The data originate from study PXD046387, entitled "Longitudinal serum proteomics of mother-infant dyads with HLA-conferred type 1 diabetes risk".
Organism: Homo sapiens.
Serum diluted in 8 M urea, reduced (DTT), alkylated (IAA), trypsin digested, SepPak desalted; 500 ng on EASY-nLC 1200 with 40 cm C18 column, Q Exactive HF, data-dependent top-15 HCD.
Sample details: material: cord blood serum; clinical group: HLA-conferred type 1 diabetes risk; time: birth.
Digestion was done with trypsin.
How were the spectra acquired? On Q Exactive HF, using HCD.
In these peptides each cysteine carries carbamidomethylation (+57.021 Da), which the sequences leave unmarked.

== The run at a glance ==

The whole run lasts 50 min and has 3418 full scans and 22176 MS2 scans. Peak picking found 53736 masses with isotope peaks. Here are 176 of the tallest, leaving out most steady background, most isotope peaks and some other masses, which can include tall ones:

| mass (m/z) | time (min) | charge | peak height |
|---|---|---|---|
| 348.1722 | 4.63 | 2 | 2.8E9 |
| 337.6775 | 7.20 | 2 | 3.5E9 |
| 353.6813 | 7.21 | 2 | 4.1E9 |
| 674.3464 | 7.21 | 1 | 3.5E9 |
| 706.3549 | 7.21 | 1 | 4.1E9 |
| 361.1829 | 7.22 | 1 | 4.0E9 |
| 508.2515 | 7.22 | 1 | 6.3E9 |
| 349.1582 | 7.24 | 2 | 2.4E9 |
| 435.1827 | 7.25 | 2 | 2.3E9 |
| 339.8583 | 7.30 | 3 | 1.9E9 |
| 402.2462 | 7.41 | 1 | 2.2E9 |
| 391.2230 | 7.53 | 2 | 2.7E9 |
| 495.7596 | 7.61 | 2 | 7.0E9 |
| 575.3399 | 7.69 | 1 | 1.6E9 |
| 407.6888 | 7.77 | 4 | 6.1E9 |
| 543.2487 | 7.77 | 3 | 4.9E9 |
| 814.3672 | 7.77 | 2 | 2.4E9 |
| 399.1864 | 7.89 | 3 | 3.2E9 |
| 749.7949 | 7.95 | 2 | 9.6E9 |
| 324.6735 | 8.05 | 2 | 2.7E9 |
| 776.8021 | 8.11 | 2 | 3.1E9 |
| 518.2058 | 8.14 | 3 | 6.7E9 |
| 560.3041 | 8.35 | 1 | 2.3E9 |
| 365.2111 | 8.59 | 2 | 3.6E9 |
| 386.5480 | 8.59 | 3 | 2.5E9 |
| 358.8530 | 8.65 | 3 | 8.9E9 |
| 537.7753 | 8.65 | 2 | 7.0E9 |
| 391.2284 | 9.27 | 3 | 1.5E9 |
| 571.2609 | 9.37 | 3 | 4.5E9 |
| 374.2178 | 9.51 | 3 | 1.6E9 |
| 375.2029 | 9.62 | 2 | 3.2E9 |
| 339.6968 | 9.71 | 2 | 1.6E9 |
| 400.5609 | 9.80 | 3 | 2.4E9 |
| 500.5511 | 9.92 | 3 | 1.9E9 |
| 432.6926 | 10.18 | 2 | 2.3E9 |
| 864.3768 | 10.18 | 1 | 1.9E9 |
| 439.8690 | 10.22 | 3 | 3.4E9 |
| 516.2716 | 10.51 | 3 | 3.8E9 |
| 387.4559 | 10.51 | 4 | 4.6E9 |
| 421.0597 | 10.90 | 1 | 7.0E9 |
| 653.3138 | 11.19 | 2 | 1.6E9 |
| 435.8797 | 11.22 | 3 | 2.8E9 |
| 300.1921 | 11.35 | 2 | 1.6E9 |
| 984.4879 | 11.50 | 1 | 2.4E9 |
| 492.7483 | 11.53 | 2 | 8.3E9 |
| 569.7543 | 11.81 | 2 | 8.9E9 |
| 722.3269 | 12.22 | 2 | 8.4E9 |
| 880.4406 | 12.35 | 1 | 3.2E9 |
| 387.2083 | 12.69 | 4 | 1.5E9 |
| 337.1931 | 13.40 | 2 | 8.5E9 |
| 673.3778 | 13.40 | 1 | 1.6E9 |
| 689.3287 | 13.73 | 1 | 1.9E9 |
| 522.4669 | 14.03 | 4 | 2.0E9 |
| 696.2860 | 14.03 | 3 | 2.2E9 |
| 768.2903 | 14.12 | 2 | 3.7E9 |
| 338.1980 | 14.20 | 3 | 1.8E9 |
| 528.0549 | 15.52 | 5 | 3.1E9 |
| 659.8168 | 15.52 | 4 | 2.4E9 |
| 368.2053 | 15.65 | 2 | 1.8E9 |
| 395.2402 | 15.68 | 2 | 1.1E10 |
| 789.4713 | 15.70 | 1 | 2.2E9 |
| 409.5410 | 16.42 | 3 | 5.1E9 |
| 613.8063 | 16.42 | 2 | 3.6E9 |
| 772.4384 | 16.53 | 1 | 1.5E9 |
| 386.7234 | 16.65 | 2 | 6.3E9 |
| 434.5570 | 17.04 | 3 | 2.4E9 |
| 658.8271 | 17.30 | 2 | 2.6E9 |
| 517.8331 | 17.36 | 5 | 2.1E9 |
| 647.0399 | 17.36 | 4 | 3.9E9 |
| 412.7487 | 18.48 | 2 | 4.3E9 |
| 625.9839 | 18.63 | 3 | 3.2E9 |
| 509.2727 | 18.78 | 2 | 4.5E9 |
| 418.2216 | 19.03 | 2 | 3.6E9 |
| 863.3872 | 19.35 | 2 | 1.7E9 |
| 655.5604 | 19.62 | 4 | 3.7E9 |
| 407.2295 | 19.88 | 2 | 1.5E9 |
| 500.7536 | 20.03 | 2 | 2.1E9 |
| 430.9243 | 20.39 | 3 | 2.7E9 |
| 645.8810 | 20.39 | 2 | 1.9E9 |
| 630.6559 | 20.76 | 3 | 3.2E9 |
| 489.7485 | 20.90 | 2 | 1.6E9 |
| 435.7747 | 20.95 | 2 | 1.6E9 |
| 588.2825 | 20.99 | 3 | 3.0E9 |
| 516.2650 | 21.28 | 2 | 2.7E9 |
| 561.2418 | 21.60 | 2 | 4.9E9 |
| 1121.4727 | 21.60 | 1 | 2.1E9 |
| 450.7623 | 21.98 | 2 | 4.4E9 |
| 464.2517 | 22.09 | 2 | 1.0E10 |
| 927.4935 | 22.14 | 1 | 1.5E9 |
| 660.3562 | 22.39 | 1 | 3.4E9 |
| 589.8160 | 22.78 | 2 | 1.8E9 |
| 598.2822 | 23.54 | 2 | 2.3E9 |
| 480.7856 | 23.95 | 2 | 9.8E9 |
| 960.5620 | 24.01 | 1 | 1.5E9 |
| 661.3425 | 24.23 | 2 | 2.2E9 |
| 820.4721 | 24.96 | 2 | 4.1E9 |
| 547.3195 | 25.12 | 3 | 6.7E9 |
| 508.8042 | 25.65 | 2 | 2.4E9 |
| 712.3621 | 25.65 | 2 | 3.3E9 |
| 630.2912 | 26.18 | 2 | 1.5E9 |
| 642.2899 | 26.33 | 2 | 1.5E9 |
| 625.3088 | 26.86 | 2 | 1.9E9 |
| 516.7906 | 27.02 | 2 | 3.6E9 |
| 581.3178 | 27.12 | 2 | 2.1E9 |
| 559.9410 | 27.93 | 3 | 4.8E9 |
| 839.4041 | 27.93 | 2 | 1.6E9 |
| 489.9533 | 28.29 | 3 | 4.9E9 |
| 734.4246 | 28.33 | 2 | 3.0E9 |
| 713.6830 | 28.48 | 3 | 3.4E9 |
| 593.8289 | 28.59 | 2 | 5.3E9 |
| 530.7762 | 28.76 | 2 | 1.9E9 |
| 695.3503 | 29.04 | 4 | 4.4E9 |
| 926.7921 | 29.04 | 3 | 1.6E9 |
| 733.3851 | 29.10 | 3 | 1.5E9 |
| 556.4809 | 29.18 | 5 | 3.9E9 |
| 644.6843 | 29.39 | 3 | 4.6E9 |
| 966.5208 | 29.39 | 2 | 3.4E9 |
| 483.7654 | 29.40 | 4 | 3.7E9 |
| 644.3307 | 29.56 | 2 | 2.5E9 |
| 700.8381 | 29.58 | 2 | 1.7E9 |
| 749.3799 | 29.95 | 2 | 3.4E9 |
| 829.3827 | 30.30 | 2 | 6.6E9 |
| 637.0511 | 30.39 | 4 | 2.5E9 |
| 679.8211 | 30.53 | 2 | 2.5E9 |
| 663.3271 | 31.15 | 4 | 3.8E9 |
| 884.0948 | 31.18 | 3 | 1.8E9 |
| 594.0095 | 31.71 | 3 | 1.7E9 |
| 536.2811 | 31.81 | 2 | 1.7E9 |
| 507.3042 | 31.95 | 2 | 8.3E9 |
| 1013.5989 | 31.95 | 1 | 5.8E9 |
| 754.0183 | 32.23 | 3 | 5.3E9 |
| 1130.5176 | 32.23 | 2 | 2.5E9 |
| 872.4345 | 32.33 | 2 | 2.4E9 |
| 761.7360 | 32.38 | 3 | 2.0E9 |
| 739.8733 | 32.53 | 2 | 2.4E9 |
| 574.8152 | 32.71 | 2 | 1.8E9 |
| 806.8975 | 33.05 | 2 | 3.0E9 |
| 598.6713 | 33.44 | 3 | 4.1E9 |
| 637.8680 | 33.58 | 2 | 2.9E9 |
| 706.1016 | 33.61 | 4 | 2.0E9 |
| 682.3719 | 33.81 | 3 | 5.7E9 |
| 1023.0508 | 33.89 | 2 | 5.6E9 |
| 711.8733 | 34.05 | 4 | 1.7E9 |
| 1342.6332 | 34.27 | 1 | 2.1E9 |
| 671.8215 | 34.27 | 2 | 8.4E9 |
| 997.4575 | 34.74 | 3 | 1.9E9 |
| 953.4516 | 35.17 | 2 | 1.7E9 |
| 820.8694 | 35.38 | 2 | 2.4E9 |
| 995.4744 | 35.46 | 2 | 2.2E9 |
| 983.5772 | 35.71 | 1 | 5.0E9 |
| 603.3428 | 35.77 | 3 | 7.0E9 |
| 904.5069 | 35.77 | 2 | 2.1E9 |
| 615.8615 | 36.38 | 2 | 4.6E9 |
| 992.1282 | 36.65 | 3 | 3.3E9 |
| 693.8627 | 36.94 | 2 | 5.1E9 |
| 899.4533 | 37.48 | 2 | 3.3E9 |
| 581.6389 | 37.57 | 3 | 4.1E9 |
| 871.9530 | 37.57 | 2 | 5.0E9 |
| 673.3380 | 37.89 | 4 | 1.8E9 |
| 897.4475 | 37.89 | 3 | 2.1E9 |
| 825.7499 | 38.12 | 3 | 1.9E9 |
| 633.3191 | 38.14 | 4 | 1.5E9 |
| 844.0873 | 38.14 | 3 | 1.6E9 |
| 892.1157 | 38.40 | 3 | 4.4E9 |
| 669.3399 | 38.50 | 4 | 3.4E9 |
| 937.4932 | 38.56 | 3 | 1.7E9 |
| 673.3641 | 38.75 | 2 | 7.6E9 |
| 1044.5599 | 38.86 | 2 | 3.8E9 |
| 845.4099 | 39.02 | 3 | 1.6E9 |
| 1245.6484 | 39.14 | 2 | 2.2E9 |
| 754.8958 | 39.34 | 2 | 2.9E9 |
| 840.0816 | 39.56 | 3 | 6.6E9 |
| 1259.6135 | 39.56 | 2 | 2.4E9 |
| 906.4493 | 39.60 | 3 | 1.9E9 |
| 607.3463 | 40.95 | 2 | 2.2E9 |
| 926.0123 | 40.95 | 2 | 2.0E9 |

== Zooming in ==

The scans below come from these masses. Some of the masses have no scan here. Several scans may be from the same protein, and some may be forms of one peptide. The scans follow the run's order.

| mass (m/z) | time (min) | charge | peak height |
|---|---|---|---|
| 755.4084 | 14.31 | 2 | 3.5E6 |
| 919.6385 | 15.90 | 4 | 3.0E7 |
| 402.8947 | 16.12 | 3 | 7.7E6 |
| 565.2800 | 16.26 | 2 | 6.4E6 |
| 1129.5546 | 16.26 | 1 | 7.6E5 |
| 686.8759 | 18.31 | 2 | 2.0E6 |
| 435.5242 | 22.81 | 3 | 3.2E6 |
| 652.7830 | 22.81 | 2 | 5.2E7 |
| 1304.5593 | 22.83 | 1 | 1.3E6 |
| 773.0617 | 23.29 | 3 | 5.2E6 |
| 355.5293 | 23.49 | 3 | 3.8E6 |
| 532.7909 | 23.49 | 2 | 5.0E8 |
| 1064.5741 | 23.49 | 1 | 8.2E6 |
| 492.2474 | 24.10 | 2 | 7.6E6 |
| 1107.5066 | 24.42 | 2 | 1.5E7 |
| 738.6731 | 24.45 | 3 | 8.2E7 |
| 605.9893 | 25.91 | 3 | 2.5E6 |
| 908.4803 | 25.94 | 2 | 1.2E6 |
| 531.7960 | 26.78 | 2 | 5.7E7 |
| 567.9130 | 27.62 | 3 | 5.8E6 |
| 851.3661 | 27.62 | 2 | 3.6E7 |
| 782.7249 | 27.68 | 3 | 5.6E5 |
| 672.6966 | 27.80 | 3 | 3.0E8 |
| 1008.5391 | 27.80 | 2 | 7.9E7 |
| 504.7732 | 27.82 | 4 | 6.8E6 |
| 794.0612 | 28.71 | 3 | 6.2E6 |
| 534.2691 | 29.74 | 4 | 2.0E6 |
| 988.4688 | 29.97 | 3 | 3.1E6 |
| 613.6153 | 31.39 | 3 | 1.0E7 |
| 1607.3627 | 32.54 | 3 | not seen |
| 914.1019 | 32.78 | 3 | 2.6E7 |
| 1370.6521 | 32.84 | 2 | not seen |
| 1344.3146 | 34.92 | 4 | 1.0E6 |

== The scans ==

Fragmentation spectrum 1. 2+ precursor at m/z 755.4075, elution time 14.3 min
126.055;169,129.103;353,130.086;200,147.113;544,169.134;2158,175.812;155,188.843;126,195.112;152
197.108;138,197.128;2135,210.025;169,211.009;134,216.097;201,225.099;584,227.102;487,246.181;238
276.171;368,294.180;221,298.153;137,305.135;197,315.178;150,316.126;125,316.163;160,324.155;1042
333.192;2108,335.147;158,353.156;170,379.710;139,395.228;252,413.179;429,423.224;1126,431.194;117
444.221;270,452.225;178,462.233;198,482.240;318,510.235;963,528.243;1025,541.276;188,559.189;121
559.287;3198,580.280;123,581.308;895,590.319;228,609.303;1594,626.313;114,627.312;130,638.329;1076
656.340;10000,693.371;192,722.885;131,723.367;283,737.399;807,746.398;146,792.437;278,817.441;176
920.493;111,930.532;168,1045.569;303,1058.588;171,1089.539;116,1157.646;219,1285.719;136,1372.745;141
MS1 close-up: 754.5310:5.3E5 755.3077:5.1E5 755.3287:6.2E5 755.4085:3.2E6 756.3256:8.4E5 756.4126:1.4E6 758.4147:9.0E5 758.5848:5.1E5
Fragment annotation:
147.113,y1
246.181,y2
590.319,y6
817.441,y8
930.532,y9
1058.588,y10
1157.646,y11
1285.719,y12
1372.745,y13
225.099,b2
353.156,b3
452.225,b4
580.280,b5
693.371,b6
792.437,b7
920.493,b8
129.103,y1-H2O
130.086,y1-NH3
335.147,b3-H2O
559.287,b11-H2O 2+
746.398,prec-H2O 2+
Assignment: HSQVQLVQSGAEVK - almost certain, 99%

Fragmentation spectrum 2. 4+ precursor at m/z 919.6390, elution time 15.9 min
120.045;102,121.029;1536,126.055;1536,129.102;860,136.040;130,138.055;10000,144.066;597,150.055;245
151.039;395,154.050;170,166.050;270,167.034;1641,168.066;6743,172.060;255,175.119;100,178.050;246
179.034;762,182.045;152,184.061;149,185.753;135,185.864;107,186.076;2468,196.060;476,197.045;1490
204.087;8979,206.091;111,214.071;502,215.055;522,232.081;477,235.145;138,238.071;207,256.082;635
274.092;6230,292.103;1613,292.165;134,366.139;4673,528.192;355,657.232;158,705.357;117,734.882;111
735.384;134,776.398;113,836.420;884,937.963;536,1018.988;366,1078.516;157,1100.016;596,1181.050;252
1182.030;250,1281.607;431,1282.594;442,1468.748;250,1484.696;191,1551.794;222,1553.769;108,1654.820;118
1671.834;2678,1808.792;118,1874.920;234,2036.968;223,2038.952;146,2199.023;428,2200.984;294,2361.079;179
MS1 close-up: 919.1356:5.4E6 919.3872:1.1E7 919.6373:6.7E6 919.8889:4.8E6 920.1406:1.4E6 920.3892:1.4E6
Fragment annotation: no ion series assigned
Assignment: no reliable match

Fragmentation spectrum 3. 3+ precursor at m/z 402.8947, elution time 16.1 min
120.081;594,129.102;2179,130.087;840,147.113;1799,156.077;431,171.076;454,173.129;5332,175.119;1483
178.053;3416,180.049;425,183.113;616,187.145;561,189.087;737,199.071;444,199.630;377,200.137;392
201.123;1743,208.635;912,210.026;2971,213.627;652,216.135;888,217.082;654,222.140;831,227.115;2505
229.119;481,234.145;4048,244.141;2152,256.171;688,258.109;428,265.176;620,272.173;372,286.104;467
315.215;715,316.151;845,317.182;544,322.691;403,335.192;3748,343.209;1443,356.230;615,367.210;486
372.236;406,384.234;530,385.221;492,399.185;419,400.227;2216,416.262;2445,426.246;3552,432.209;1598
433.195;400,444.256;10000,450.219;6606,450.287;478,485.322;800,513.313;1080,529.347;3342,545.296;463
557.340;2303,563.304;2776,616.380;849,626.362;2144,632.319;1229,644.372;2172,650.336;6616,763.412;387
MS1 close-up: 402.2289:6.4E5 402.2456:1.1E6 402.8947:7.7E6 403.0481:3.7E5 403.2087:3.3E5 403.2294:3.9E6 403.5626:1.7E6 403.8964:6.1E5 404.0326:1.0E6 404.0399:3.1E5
Fragment annotation: no ion series assigned
Assignment: no confident match

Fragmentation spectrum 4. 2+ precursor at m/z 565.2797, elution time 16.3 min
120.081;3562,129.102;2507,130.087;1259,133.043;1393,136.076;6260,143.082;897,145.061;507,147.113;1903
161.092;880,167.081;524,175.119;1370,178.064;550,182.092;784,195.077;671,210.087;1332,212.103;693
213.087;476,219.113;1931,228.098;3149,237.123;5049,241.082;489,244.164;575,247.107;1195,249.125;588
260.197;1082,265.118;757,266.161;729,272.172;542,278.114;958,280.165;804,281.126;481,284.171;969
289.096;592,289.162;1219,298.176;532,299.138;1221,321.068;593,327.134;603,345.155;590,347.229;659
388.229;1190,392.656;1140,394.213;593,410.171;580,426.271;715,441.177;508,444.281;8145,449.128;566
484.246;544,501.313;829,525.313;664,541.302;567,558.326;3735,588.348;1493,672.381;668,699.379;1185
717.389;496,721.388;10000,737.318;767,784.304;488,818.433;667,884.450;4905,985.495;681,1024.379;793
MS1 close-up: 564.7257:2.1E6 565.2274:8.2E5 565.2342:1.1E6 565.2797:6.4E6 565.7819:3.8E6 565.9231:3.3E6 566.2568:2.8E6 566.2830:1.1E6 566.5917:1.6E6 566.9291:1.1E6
Fragment annotation:
147.113,y1
260.197,y2
347.229,y3
444.281,y4
558.326,y5
721.388,y6
884.450,y7
985.495,y8
145.061,b2
129.102,y1-H2O
130.087,y1-NH3
426.271,y4-H2O
541.302,y5-NH3
484.246,y8-H2O 2+
228.098,b3-H2O
212.103,int NP
237.123,int TY-CO
247.107,int TY-H2O
265.118,int TY
278.114,int YN
280.165,int PSL-H2O
298.176,int PSL
299.138,int YY-CO
327.134,int YY
441.177,int YYN
136.076,imm(Y)
Assignment: GSTYYNPSLK - almost certain, 99%

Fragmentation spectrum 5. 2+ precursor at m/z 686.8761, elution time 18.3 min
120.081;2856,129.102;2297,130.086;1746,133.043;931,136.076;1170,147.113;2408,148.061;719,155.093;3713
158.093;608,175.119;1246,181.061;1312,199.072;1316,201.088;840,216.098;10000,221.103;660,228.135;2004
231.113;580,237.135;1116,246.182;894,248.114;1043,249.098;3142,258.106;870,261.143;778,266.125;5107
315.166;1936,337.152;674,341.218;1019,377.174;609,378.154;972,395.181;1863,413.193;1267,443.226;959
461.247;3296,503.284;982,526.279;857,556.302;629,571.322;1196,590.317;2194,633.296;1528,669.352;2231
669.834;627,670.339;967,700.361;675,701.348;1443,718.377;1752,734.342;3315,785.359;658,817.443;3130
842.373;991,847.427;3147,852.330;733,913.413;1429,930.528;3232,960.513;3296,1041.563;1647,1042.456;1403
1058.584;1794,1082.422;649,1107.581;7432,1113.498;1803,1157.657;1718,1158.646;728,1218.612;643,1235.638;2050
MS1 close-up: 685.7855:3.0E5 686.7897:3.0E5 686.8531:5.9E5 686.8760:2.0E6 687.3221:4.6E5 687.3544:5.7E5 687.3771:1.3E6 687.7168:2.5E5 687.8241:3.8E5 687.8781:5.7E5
Against scan 1, the neutral mass is about 137.06 Da lighter. Recurring here: scan 1's y1, y2, y6, y8, y9, y10 and y11. Shifted by that mass: that scan's b3 to 216.098 (b2 here), b4 to 315.166 (b3 here), b5 to 443.226 (b4 here).
Fragment annotation:
147.113,y1
246.182,y2
503.284,y5
590.317,y6
718.377,y7
817.443,y8
930.528,y9
1058.584,y10
1157.657,y11
216.098,b2
315.166,b3
443.226,b4
129.102,y1-H2O
130.086,y1-NH3
700.361,y7-H2O
701.348,y7-NH3
1041.563,y10-NH3
199.072,b2-NH3
341.218,int VQL
Assignment: SQVQLVQSGAEVK - almost certain, 99%

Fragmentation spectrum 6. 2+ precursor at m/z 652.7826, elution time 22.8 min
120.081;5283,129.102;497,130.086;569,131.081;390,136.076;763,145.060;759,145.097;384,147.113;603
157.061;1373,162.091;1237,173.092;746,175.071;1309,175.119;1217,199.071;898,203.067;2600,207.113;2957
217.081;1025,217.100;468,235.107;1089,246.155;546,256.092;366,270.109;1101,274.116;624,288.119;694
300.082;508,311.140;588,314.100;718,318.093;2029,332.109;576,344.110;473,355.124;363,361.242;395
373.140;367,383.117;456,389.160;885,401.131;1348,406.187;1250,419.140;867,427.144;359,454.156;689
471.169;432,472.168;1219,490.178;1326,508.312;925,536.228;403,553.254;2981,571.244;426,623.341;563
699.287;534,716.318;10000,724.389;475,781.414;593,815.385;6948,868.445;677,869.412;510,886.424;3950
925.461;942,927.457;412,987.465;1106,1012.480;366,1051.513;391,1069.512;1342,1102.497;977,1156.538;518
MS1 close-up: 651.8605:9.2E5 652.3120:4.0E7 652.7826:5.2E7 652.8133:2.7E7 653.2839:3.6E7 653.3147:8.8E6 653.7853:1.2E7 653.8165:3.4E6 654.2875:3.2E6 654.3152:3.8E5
Fragment annotation:
175.119,y1
246.155,y2
406.187,y3
553.254,y4
716.318,y5
815.385,y6
886.424,y7
217.081,b2
332.109,b3
419.140,b4
490.178,b5
389.160,y3-NH3
536.228,y4-NH3
699.287,y5-NH3
199.071,b2-H2O
314.100,b3-H2O
401.131,b4-H2O
472.168,b5-H2O
175.071,int DS-CO
203.067,int DS
311.140,int YF
471.169,int YFC
120.081,imm(F)
136.076,imm(Y)
Assignment: SEDSAVYFCAR - almost certain, 99%

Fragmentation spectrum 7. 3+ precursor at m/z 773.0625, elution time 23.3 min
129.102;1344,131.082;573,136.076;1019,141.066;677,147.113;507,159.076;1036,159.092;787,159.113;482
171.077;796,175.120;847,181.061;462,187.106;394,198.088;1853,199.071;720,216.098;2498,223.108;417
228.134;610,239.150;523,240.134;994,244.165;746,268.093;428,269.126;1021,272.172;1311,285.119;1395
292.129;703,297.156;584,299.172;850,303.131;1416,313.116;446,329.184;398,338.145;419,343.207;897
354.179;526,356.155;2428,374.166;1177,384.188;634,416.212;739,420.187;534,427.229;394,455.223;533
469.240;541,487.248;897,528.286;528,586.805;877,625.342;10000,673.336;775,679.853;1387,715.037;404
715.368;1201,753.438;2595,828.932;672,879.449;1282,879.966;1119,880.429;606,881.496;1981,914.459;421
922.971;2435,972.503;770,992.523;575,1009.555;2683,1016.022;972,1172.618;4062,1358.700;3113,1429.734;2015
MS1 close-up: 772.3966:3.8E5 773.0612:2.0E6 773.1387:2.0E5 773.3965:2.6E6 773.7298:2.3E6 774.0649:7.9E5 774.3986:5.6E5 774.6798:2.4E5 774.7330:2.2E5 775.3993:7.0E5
Fragment annotation: no ion series assigned
Assignment: none found

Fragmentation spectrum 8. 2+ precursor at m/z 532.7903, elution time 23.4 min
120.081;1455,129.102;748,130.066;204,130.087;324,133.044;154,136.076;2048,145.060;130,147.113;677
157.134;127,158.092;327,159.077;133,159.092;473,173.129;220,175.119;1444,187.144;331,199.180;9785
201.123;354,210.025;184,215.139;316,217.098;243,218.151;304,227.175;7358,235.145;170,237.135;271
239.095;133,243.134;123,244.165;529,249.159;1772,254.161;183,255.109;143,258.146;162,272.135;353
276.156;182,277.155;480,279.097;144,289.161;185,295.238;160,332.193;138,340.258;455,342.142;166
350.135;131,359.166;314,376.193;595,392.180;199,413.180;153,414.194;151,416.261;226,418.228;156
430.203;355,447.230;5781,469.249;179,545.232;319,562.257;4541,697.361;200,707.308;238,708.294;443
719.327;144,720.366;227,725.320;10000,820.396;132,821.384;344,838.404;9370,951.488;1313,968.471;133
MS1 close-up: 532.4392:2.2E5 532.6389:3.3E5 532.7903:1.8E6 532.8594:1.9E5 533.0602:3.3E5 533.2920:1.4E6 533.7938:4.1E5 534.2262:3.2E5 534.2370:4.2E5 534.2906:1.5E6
Fragment annotation:
175.119,y1
289.161,y2
376.193,y3
447.230,y4
562.257,y5
725.320,y6
838.404,y7
951.488,y8
227.175,b2
340.258,b3
158.092,y1-NH3
272.135,y2-NH3
359.166,y3-NH3
430.203,y4-NH3
545.232,y5-NH3
707.308,y6-H2O
708.294,y6-NH3
820.396,y7-H2O
821.384,y7-NH3
199.180,a2
159.077,int AS
249.159,int IY-CO
277.155,int IY
279.097,int YD
350.135,int YDA
392.180,int IYD
136.076,imm(Y)
Assignment: LLIYDASNR - almost certain, 99%

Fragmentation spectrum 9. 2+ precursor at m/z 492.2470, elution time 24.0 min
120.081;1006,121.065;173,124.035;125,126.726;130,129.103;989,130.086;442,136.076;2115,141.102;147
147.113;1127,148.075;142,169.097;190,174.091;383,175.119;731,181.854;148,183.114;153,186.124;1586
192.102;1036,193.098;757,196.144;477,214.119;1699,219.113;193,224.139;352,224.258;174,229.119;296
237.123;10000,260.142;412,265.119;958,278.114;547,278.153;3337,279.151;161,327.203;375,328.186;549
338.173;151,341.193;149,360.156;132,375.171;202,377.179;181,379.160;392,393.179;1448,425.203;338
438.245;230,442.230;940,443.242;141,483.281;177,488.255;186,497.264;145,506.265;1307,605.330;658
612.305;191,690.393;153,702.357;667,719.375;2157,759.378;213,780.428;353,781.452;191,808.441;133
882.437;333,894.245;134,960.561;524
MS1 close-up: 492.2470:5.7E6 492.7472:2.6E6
Fragment annotation:
147.113,y1
278.153,y2
393.179,y3
506.265,y4
605.330,y5
719.375,y6
882.437,y7
265.119,b2
379.160,b3
129.103,y1-H2O
130.086,y1-NH3
260.142,y2-H2O
375.171,y3-H2O
488.255,y4-H2O
702.357,y6-NH3
237.123,a2
186.124,int NV-CO
214.119,int NV
229.119,int LD
278.114,int YN
327.203,int NVL
328.186,int VLD
360.156,int LDM
377.179,int YNV
442.230,int NVLD
136.076,imm(Y)
Assignment: TYNVLDMK - almost certain, 99%

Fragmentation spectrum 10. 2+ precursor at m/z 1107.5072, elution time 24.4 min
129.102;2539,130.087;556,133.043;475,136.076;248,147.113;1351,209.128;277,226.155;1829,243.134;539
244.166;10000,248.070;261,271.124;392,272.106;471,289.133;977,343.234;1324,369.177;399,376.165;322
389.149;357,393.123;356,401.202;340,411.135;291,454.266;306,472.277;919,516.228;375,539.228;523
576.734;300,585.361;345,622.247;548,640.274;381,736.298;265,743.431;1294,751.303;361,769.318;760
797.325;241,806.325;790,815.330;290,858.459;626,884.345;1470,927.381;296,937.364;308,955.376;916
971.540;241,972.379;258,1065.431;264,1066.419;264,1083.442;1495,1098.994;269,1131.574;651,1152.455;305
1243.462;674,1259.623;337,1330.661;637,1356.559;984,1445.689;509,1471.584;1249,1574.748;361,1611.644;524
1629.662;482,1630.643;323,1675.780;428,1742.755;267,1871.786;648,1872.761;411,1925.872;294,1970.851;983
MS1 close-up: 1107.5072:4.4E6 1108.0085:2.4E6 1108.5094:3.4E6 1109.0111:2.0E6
Fragment annotation:
147.113,y1
244.166,y2
343.234,y3
472.277,y4
585.361,y5
743.431,y7
858.459,y8
971.540,y9
1131.574,y10
1259.623,y11
1330.661,y12
1445.689,y13
1574.748,y14
1675.780,y15
1925.872,y17
289.133,b2
376.165,b3
539.228,b4
640.274,b5
769.318,b6
884.345,b7
955.376,b8
1083.442,b9
1243.462,b10
622.247,b10 2+
1356.559,b11
1471.584,b12
736.298,b12 2+
1629.662,b14
815.330,b14 2+
1871.786,b16
1970.851,b17
129.102,y1-H2O
130.087,y1-NH3
226.155,y2-H2O
454.266,y4-H2O
271.124,b2-H2O
272.106,b2-NH3
751.303,b6-H2O
937.364,b8-H2O
1065.431,b9-H2O
1066.419,b9-NH3
1611.644,b14-H2O
806.325,b14-H2O 2+
927.381,b16-H2O 2+
1098.994,prec-NH3 2+
243.134,int IE
248.070,int CS
389.149,int CID
393.123,int CSY-H2O
401.202,int GTIE
411.135,int CSY
133.043,imm(C(cam))
136.076,imm(Y)
Assignment: KCSYTEDAQCIDGTIEVPK - almost certain, 99%

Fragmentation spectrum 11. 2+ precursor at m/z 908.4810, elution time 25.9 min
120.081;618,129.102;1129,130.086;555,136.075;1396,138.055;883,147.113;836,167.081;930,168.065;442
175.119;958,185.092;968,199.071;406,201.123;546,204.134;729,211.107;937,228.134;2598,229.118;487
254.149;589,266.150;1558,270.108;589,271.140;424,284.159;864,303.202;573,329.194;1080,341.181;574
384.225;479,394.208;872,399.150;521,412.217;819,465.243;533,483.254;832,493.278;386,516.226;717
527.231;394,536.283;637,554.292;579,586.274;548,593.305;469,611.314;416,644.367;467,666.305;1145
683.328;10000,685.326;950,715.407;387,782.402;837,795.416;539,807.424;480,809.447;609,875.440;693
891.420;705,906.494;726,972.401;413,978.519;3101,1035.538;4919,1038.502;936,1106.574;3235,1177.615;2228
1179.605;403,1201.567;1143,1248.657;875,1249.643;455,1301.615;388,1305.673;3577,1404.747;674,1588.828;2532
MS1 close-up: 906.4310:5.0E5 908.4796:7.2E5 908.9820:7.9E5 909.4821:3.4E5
Fragment annotation:
175.119,y1
329.194,y3
586.274,y5
683.328,y6
782.402,y7
978.519,y9
1035.538,y10
1106.574,y11
1177.615,y12
1248.657,y13
1305.673,y14
1404.747,y15
1588.828,y17
228.134,b2
412.217,b4
666.305,y6-NH3
211.107,b2-NH3
394.208,b4-H2O
493.278,b5-H2O
384.225,a4
167.081,int PS-H2O
185.092,int PS
254.149,int GPV
266.150,int PSV-H2O
271.140,int GAAA
284.159,int PSV
341.181,int PSVG
483.254,int PSVGAA
Assignment: VQPSVGAAAGPVVPPCPGR - almost certain, 99%

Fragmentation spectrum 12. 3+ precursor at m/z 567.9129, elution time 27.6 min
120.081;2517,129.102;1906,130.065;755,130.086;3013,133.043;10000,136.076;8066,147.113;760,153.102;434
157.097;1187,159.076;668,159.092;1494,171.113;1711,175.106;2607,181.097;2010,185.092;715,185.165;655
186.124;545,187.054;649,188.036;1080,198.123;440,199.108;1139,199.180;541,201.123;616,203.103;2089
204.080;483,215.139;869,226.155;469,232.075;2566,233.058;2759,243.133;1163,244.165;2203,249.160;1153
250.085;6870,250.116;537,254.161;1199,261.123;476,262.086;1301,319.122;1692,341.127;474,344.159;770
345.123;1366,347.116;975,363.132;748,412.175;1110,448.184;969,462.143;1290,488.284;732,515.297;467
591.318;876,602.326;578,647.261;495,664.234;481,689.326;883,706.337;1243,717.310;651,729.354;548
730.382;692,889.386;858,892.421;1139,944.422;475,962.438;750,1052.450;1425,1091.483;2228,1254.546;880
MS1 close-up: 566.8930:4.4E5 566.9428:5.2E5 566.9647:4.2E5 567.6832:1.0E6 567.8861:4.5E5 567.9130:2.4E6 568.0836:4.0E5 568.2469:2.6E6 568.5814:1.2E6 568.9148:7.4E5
Fragment annotation:
250.085,y2
448.184,y4
203.103,b2
363.132,b3
664.234,b5
962.438,b8
1091.483,b9
1254.546,b10
232.075,y2-H2O
185.092,b2-H2O
345.123,b3-H2O
944.422,b8-H2O
175.106,a2
462.143,int CWD
133.043,imm(C(cam))
136.076,imm(Y)
159.092,imm(W)
Assignment: TTCWDGKLEYPTCA - almost certain, 99%

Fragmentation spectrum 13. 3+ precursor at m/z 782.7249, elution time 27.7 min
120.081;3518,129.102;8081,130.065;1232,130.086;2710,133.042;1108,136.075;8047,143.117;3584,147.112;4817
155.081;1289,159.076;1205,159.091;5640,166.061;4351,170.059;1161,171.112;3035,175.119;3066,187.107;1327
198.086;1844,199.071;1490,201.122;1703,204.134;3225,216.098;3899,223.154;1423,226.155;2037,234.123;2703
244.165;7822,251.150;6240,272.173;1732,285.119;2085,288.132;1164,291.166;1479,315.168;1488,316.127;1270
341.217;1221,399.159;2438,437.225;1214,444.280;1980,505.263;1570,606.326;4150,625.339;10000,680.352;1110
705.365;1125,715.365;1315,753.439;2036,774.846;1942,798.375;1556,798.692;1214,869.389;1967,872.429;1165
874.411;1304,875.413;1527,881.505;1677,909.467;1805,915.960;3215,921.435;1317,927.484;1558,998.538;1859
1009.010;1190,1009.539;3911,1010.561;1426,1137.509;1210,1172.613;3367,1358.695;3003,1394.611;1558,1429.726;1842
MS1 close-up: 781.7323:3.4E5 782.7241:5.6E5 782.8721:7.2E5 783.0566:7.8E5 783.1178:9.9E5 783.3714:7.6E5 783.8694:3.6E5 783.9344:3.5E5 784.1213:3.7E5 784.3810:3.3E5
Fragment annotation:
175.119,y1
272.173,y2
625.339,y6
753.439,y7
881.505,y8
1009.539,y9
1172.613,y10
1358.695,y11
1429.726,y12
715.365,y12 2+
915.960,y16 2+
1009.010,y18 2+
399.159,b4-H2O
315.168,int QSV
136.075,imm(Y)
159.091,imm(W)
Assignment: (+43.01)-ASQSVSSNLAWYQQKPGQAPR - about even, 40% / something unlisted - about even, 60%

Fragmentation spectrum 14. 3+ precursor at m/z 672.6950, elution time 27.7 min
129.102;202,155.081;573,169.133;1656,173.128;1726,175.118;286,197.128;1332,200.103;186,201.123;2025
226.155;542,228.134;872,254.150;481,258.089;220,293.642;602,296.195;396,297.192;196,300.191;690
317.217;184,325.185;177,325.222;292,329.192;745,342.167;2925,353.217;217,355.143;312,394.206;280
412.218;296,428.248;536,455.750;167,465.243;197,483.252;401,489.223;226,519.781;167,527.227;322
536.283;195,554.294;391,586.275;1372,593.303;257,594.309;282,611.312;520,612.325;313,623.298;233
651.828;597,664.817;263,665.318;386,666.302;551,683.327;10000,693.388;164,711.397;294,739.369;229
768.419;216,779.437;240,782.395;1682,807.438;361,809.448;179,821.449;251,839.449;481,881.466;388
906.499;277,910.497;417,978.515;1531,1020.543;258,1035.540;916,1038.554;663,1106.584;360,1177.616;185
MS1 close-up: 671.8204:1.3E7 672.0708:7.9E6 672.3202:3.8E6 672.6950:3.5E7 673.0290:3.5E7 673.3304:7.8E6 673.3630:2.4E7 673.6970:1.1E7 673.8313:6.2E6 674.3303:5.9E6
Compared with scan 11, the neutral mass is about 200.12 Da heavier. Shared peaks include that scan's y3, y5, y6, y7, y9, y10, y11 and y12. Moved by the same mass: that scan's b2 to 428.248 (b4 here).
Fragment annotation:
175.118,y1
329.192,y3
489.223,y4
586.275,y5
293.642,y5 2+
683.327,y6
342.167,y6 2+
782.395,y7
881.466,y8
978.515,y9
1035.540,y10
1106.584,y11
1177.616,y12
201.123,b2
300.191,b3
428.248,b4
711.397,b7
768.419,b8
910.497,b10
1038.554,b12
666.302,y6-NH3
693.388,b7-H2O
821.449,b9-H2O
1020.543,b12-H2O
173.128,a2
155.081,int GP
169.133,int PV-CO
197.128,int PV
200.103,int GAA
228.134,int VQ
254.150,int GPV
258.089,int PC
296.195,int PVV
325.185,int VQP
353.217,int GPVV
355.143,int PPC
412.218,int VQPS
483.252,int PSVGAA
Assignment: TVVQPSVGAAAGPVVPPCPGR - almost certain, 99%

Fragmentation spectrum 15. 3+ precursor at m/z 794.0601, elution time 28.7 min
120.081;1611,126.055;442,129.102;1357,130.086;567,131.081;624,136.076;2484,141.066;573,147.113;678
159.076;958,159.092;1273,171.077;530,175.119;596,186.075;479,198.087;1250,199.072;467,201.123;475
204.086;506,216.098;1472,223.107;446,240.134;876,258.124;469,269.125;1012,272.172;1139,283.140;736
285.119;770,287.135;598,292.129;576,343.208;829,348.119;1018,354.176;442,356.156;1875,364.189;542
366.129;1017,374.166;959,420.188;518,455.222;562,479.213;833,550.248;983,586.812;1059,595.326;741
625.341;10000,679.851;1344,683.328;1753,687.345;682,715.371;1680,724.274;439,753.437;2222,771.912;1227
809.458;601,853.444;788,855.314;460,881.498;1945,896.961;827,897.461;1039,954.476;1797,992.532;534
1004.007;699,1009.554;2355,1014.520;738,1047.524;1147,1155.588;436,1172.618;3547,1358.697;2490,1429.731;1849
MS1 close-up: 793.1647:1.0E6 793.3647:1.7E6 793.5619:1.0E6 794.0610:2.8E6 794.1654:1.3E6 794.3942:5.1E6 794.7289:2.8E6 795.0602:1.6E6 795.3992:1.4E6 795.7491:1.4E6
Fragment annotation:
175.119,y1
272.172,y2
343.208,y3
625.341,y6
753.437,y7
881.498,y8
1009.554,y9
1172.618,y10
586.812,y10 2+
1358.697,y11
679.851,y11 2+
1429.731,y12
715.371,y12 2+
771.912,y13 2+
853.444,y14 2+
896.961,y15 2+
954.476,y16 2+
1004.007,y17 2+
1047.524,y18 2+
159.076,b2
287.135,b3
374.166,b4
992.532,y9-NH3
1155.588,y10-NH3
141.066,b2-H2O
269.125,b3-H2O
356.156,b4-H2O
455.222,b5-H2O
131.081,a2
198.087,int SQ-H2O
216.098,int SQ
258.124,int AW
283.140,int PGQ
292.129,int YQ
348.119,int S(+27.99)SY-H2O
354.176,int PGQA
364.189,int SYL
366.129,int S(+27.99)SY
420.188,int YQQ
479.213,int S(+27.99)SYL
136.076,imm(Y)
159.092,imm(W)
897.461,y15 2+ isotope
Assignment: ASQSVS(+27.99)SYLAWYQQKPGQAPR - highly likely, 85% / ASQSVSS(+27.99)YLAWYQQKPGQAPR - less likely, 5%
Positional isomers that this scan does not fully resolve.

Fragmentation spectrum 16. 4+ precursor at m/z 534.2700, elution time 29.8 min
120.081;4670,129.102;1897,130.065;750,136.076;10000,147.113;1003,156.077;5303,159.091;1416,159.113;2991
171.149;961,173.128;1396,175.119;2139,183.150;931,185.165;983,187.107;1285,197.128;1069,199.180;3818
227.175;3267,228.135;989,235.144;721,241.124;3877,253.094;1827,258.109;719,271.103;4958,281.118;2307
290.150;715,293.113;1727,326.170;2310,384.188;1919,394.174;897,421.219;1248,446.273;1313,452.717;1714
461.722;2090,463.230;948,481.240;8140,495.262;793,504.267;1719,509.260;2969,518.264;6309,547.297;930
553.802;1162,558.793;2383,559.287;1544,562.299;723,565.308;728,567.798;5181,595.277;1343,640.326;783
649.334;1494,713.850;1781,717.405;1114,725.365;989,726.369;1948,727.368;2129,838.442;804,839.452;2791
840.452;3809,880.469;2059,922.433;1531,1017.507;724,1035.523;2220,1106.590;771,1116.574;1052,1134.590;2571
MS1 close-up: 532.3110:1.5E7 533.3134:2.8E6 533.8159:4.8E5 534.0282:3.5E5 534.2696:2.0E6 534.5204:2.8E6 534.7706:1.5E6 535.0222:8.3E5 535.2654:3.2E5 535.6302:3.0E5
Fragment annotation:
156.077,y1
271.103,y2
384.188,y3
481.240,y4
241.124,y4 2+
258.109,b3
922.433,b8
461.722,b8 2+
1035.523,b9
518.264,b9 2+
1134.590,b10
567.798,b10 2+
649.334,b11 2+
713.850,b12 2+
253.094,y2-H2O
463.230,y4-H2O
452.717,b8-H2O 2+
1017.507,b9-H2O
509.260,b9-H2O 2+
1116.574,b10-H2O
558.793,b10-H2O 2+
559.287,b10-NH3 2+
640.326,b11-H2O 2+
1106.590,a10
228.135,int LN
293.113,int YE
326.170,int PLD
136.076,imm(Y)
Assignment: EGAIHREELVYELNPLDH - almost certain, 99%

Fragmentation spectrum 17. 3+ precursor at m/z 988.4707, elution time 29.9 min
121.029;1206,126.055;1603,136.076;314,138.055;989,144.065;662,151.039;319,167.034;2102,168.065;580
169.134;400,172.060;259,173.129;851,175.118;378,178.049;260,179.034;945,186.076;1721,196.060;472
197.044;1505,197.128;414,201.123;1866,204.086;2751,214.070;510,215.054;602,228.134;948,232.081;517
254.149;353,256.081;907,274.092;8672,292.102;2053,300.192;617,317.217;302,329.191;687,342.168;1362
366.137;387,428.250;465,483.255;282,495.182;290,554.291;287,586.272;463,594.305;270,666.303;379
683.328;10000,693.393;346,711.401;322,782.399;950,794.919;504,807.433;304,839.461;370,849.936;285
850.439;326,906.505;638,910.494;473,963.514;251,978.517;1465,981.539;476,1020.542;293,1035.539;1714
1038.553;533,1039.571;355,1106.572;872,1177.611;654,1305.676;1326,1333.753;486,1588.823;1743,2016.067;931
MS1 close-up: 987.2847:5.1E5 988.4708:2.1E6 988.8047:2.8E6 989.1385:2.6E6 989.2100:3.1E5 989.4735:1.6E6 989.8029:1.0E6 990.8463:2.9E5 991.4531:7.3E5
Fragment annotation:
175.118,y1
329.191,y3
586.272,y5
683.328,y6
342.168,y6 2+
782.399,y7
978.517,y9
1035.539,y10
1106.572,y11
1177.611,y12
1305.676,y14
1588.823,y17
794.919,y17 2+
201.123,b2
300.192,b3
428.250,b4
711.401,b7
839.461,b9
910.494,b10
981.539,b11
1038.553,b12
1333.753,b15
666.303,y6-NH3
849.936,y18-H2O 2+
850.439,y18-NH3 2+
693.393,b7-H2O
963.514,b11-H2O
1020.542,b12-H2O
173.129,a2
138.055,ox HexNAc fragment
144.065,ox HexNAc fragment
168.065,ox HexNAc-2H2O
186.076,ox HexNAc-H2O
204.086,ox HexNAc
274.092,ox NeuAc-H2O
292.102,ox NeuAc
366.137,ox HexHexNAc
2016.067,Y0
169.134,int PV-CO
197.128,int PV
228.134,int VQ
254.149,int GPV
483.255,int PSVGAA
Assignment: TVVQPSVGAAAGPVVPPCPGR and O-linked sugar of composition HexNAc1Hex1NeuAc2 (+947.323 Da), position not fixed by the fragments - highly likely, 90%

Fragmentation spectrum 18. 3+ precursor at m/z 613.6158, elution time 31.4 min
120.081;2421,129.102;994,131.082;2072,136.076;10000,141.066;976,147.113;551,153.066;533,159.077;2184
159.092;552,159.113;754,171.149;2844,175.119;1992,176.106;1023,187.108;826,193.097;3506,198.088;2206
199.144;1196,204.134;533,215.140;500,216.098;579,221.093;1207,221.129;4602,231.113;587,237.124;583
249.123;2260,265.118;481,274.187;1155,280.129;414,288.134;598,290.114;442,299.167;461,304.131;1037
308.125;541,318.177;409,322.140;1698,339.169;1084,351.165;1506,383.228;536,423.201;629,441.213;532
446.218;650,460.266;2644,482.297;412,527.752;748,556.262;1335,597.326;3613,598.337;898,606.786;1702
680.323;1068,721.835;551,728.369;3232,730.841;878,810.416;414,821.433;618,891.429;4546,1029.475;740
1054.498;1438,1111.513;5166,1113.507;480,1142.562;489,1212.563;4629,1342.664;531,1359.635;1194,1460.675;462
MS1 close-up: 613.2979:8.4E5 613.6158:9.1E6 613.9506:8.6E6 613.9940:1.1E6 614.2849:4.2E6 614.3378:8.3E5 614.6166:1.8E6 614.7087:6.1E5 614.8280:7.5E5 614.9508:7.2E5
Fragment annotation:
175.119,y1
274.187,y2
460.266,y3
597.326,y4
299.167,y4 2+
728.369,y5
891.429,y6
446.218,y6 2+
1054.498,y7
527.752,y7 2+
1111.513,y8
556.262,y8 2+
1212.563,y9
606.786,y9 2+
1359.635,y10
680.323,y10 2+
1460.675,y11
730.841,y11 2+
159.077,b2
216.098,b3
721.835,y11-H2O 2+
141.066,b2-H2O
198.088,b3-H2O
131.082,a2
193.097,int GY-CO
221.093,int GY
221.129,int TF-CO
231.113,int TF-H2O
237.124,int YT-CO
249.123,int TF
265.118,int YT
290.114,int SGY-H2O
304.131,int GYT-H2O
308.125,int SGY
322.140,int GYT
120.081,imm(F)
136.076,imm(Y)
159.092,imm(W)
Assignment: ASGYTFTGYYMHWVR - almost certain, 99%

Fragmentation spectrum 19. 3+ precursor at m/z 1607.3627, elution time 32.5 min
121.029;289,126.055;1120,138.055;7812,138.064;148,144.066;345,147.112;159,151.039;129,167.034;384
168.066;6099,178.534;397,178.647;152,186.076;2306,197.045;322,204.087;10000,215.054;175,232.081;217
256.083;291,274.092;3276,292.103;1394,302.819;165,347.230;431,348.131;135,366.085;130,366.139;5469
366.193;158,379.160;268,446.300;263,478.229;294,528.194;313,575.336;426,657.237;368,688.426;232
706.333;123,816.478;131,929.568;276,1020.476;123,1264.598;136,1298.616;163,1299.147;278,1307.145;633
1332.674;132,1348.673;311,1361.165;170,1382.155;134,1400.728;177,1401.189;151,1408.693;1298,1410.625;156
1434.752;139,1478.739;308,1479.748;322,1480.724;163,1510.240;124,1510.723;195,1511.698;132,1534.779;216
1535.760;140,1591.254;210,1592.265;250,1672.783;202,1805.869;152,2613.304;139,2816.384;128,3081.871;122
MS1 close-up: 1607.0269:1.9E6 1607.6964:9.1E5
Fragment annotation:
147.112,y1
347.230,y3
446.300,y4
575.336,y5
688.426,y6
816.478,y7
929.568,y8
1332.674,y11
1534.779,y13
379.160,b3
478.229,b4
706.333,b6
1264.598,b11-NH3
138.055,ox HexNAc fragment
144.066,ox HexNAc fragment
168.066,ox HexNAc-2H2O
186.076,ox HexNAc-H2O
204.087,ox HexNAc
274.092,ox NeuAc-H2O
292.103,ox NeuAc
366.139,ox HexHexNAc
528.194,ox Hex2HexNAc
657.237,ox HexHexNAcNeuAc
1307.145,Y0 2+
1408.693,Y1 2+
1510.240,Y2 2+
1591.254,Y3 2+
2613.304,Y0
2816.384,Y1
Assignment: TYNVLDMKN(+2204.77)TTCQDLQIEVTVK as its M+2 isotope - highly likely, 90%

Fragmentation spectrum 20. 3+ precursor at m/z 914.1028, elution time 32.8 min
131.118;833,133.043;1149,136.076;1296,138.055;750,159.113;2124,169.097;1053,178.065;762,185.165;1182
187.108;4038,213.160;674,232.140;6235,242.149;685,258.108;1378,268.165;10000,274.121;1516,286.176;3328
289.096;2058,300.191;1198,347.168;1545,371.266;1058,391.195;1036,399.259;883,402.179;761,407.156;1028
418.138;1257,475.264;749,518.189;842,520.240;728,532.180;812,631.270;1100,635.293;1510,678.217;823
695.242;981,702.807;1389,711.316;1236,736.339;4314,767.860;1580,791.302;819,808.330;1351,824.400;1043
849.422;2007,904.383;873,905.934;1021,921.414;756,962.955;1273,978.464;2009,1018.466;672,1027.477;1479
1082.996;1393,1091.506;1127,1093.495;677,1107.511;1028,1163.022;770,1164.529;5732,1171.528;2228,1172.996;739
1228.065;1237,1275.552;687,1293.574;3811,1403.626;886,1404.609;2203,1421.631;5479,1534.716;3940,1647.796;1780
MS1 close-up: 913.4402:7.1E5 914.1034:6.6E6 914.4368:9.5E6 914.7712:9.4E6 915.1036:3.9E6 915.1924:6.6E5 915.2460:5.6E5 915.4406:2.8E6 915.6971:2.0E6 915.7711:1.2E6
Fragment annotation:
232.140,y2
347.168,y3
475.264,y4
635.293,y5
736.339,y6
849.422,y7
978.464,y8
1107.511,y9
1164.529,y10
1293.574,y11
1421.631,y12
711.316,y12 2+
1534.716,y13
767.860,y13 2+
1647.796,y14
824.400,y14 2+
905.934,y15 2+
962.955,y16 2+
1027.477,y17 2+
1091.506,y18 2+
1171.528,y19 2+
1228.065,y20 2+
187.108,b2
286.176,b3
399.259,b4
1093.495,b9
1275.552,y11-H2O
1403.626,y12-H2O
1404.609,y12-NH3
702.807,y12-NH3 2+
1018.466,y17-H2O 2+
1082.996,y18-NH3 2+
169.097,b2-H2O
268.165,b3-H2O
159.113,a2
371.266,a4
185.165,int VL-CO
213.160,int VL
242.149,int IQ
258.108,int QE
274.121,int LC
289.096,int CQ
300.191,int SVL
391.195,int NYL
402.179,int LCQ
407.156,int ENY
418.138,int CQE
520.240,int ENYL
532.180,int CQEN
133.043,imm(C(cam))
136.076,imm(Y)
Assignment: VSVLCQENYLIQEGEEITCKDGR - almost certain, 99%

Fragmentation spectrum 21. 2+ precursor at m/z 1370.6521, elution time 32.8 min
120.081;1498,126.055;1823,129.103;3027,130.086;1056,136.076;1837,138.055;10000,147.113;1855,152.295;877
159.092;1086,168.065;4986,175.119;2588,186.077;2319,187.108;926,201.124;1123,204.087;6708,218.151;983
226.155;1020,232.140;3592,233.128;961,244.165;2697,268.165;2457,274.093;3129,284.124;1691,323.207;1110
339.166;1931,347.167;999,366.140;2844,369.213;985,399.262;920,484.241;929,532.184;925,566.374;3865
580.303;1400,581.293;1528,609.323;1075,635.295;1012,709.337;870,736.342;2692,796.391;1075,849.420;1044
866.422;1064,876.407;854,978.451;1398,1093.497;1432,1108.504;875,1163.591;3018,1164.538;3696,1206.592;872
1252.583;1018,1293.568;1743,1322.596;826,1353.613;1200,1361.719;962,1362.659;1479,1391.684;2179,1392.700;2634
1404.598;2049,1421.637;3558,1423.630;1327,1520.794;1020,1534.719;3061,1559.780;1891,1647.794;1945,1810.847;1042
The same neutral mass as scan 20, at another charge and at about the same time. The peaks in common include scan 20's y6, y7, y8, y10, y11, y12, y13 and y14.
Fragment annotation:
175.119,y1
232.140,y2
347.167,y3
635.295,y5
736.342,y6
849.420,y7
978.451,y8
1164.538,y10
1293.568,y11
1421.637,y12
1534.719,y13
1647.794,y14
1810.847,y15
187.108,b2
399.262,b4
1093.497,b9
1206.592,b10
1404.598,y12-NH3
268.165,b3-H2O
532.184,int CQEN
136.076,imm(Y)
Assignment: VSVLCQENYLIQEGEEITCKDGR - almost certain, 99%

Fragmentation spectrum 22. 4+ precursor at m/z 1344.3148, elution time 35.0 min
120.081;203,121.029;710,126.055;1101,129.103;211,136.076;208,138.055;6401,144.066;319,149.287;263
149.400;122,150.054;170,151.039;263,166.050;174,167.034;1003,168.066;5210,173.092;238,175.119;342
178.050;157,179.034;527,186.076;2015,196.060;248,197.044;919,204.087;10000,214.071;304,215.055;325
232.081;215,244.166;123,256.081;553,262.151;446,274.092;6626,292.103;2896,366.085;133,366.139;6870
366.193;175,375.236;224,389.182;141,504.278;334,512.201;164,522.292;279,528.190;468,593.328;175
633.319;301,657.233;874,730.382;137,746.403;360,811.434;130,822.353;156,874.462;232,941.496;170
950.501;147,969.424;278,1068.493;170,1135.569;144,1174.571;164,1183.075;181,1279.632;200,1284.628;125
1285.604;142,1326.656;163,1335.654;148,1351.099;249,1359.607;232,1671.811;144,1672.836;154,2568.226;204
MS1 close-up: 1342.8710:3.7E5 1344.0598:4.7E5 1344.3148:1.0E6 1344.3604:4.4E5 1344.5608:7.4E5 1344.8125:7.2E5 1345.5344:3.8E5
Fragment annotation:
175.119,y1
262.151,y2
375.236,y3
504.278,y4
633.319,y5
746.403,y6
874.462,y7
1135.569,y9
1279.632,y11
730.382,b8
138.055,ox HexNAc fragment
144.066,ox HexNAc fragment
168.066,ox HexNAc-2H2O
186.076,ox HexNAc-H2O
204.087,ox HexNAc
274.092,ox NeuAc-H2O
292.103,ox NeuAc
366.139,ox HexHexNAc
512.201,ox HexHexNAcFuc
528.190,ox Hex2HexNAc
657.233,ox HexHexNAcNeuAc
1183.075,Y0 2+
1284.628,Y1 2+
2568.226,Y1
120.081,imm(F)
Assignment: AALAAFNAQNN(+3007.06)GSNFQLEEISR as its M+2 isotope - highly likely, 90%

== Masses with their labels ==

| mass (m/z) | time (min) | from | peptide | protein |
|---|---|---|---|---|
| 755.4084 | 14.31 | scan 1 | HSQVQLVQSGAEVK | IGHV1-2 (or a close relative) |
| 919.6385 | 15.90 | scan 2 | not assigned | - |
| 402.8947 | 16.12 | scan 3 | not assigned | - |
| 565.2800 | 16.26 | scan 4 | GSTYYNPSLK | IGHV4-39 (or a close relative) |
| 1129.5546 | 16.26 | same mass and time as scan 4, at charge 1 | GSTYYNPSLK | IGHV4-39 (or a close relative) |
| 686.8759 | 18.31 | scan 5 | SQVQLVQSGAEVK | IGHV1-2 (or a close relative) |
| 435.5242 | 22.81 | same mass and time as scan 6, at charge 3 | SEDSAVYFCAR | - |
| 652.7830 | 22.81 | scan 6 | SEDSAVYFCAR | - |
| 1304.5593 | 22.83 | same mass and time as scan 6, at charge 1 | SEDSAVYFCAR | - |
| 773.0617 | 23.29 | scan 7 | not assigned | - |
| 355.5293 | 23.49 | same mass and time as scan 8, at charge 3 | LLIYDASNR | IGKV3-11 (or a close relative) |
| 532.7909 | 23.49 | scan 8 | LLIYDASNR | IGKV3-11 (or a close relative) |
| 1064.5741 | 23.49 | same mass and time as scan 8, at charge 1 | LLIYDASNR | IGKV3-11 (or a close relative) |
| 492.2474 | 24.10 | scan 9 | TYNVLDMK | C4B (or a close relative) |
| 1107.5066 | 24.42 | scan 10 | KCSYTEDAQCIDGTIEVPK | APOH |
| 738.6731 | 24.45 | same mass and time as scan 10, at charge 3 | KCSYTEDAQCIDGTIEVPK | APOH |
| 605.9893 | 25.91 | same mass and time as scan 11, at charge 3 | VQPSVGAAAGPVVPPCPGR | AHSG |
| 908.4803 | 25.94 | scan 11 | VQPSVGAAAGPVVPPCPGR | AHSG |
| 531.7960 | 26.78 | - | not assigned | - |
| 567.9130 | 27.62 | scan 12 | TTCWDGKLEYPTCA | CFH (or a close relative) |
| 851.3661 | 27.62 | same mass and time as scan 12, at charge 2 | TTCWDGKLEYPTCA | CFH (or a close relative) |
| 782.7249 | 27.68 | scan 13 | (+43.01)-ASQSVSSNLAWYQQKPGQAPR (only a guess) | IGKV3D-15 (or a close relative), if the peptide is right |
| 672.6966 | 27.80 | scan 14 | TVVQPSVGAAAGPVVPPCPGR | AHSG |
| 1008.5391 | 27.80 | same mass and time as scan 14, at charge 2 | TVVQPSVGAAAGPVVPPCPGR | AHSG |
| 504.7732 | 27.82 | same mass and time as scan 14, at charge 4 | TVVQPSVGAAAGPVVPPCPGR | AHSG |
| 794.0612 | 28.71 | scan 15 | ASQSVS(+27.99)SYLAWYQQKPGQAPR (site uncertain) | IGKV3-11 (or a close relative) |
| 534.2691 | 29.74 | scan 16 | EGAIHREELVYELNPLDH | C4B (or a close relative) |
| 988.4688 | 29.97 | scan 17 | TVVQPSVGAAAGPVVPPCPGR + O-linked sugar of composition HexNAc1Hex1NeuAc2 (+947.323 Da) (site open) | AHSG |
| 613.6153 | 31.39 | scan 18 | ASGYTFTGYYMHWVR | IGHV1-2 |
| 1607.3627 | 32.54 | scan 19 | TYNVLDMKN(+2204.77)TTCQDLQIEVTVK as its M+2 isotope | C4B (or a close relative) |
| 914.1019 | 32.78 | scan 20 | VSVLCQENYLIQEGEEITCKDGR | CFH |
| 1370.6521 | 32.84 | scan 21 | VSVLCQENYLIQEGEEITCKDGR | CFH |
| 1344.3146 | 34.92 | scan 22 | AALAAFNAQNN(+3007.06)GSNFQLEEISR as its M+2 isotope | AHSG |

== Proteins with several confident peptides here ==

- Scans 1, 5 and 18: 3 peptides of Immunoglobulin heavy variable 1-2 (IGHV1-2, P23083). These scans cover residues 18-31 and 43-57 of its 117 residues. 2 of the peptides could also come from a close relative.
- Scans 8 and 15: 2 peptides of Immunoglobulin kappa variable 3-11 (IGKV3-11, P04433). These scans cover residues 45-74 of its 115 residues. Each could also come from a close relative.
- Scans 9, 16 and 19: 3 peptides of Complement C4-B (C4B, P0C0L5). These scans cover residues 936-953 and 1383-1404 of its 1744 residues. Each could also come from a close relative.
- Scans 11, 14, 17 and 22: 3 peptides of Alpha-2-HS-glycoprotein (AHSG, P02765). These scans cover residues 166-187 and 341-361 of its 367 residues.
- Scans 12, 20 and 21: 2 peptides of Complement factor H (CFH, P08603). These scans cover residues 835-857 and 1216-1229 of its 1231 residues. 1 of the peptides could also come from a close relative.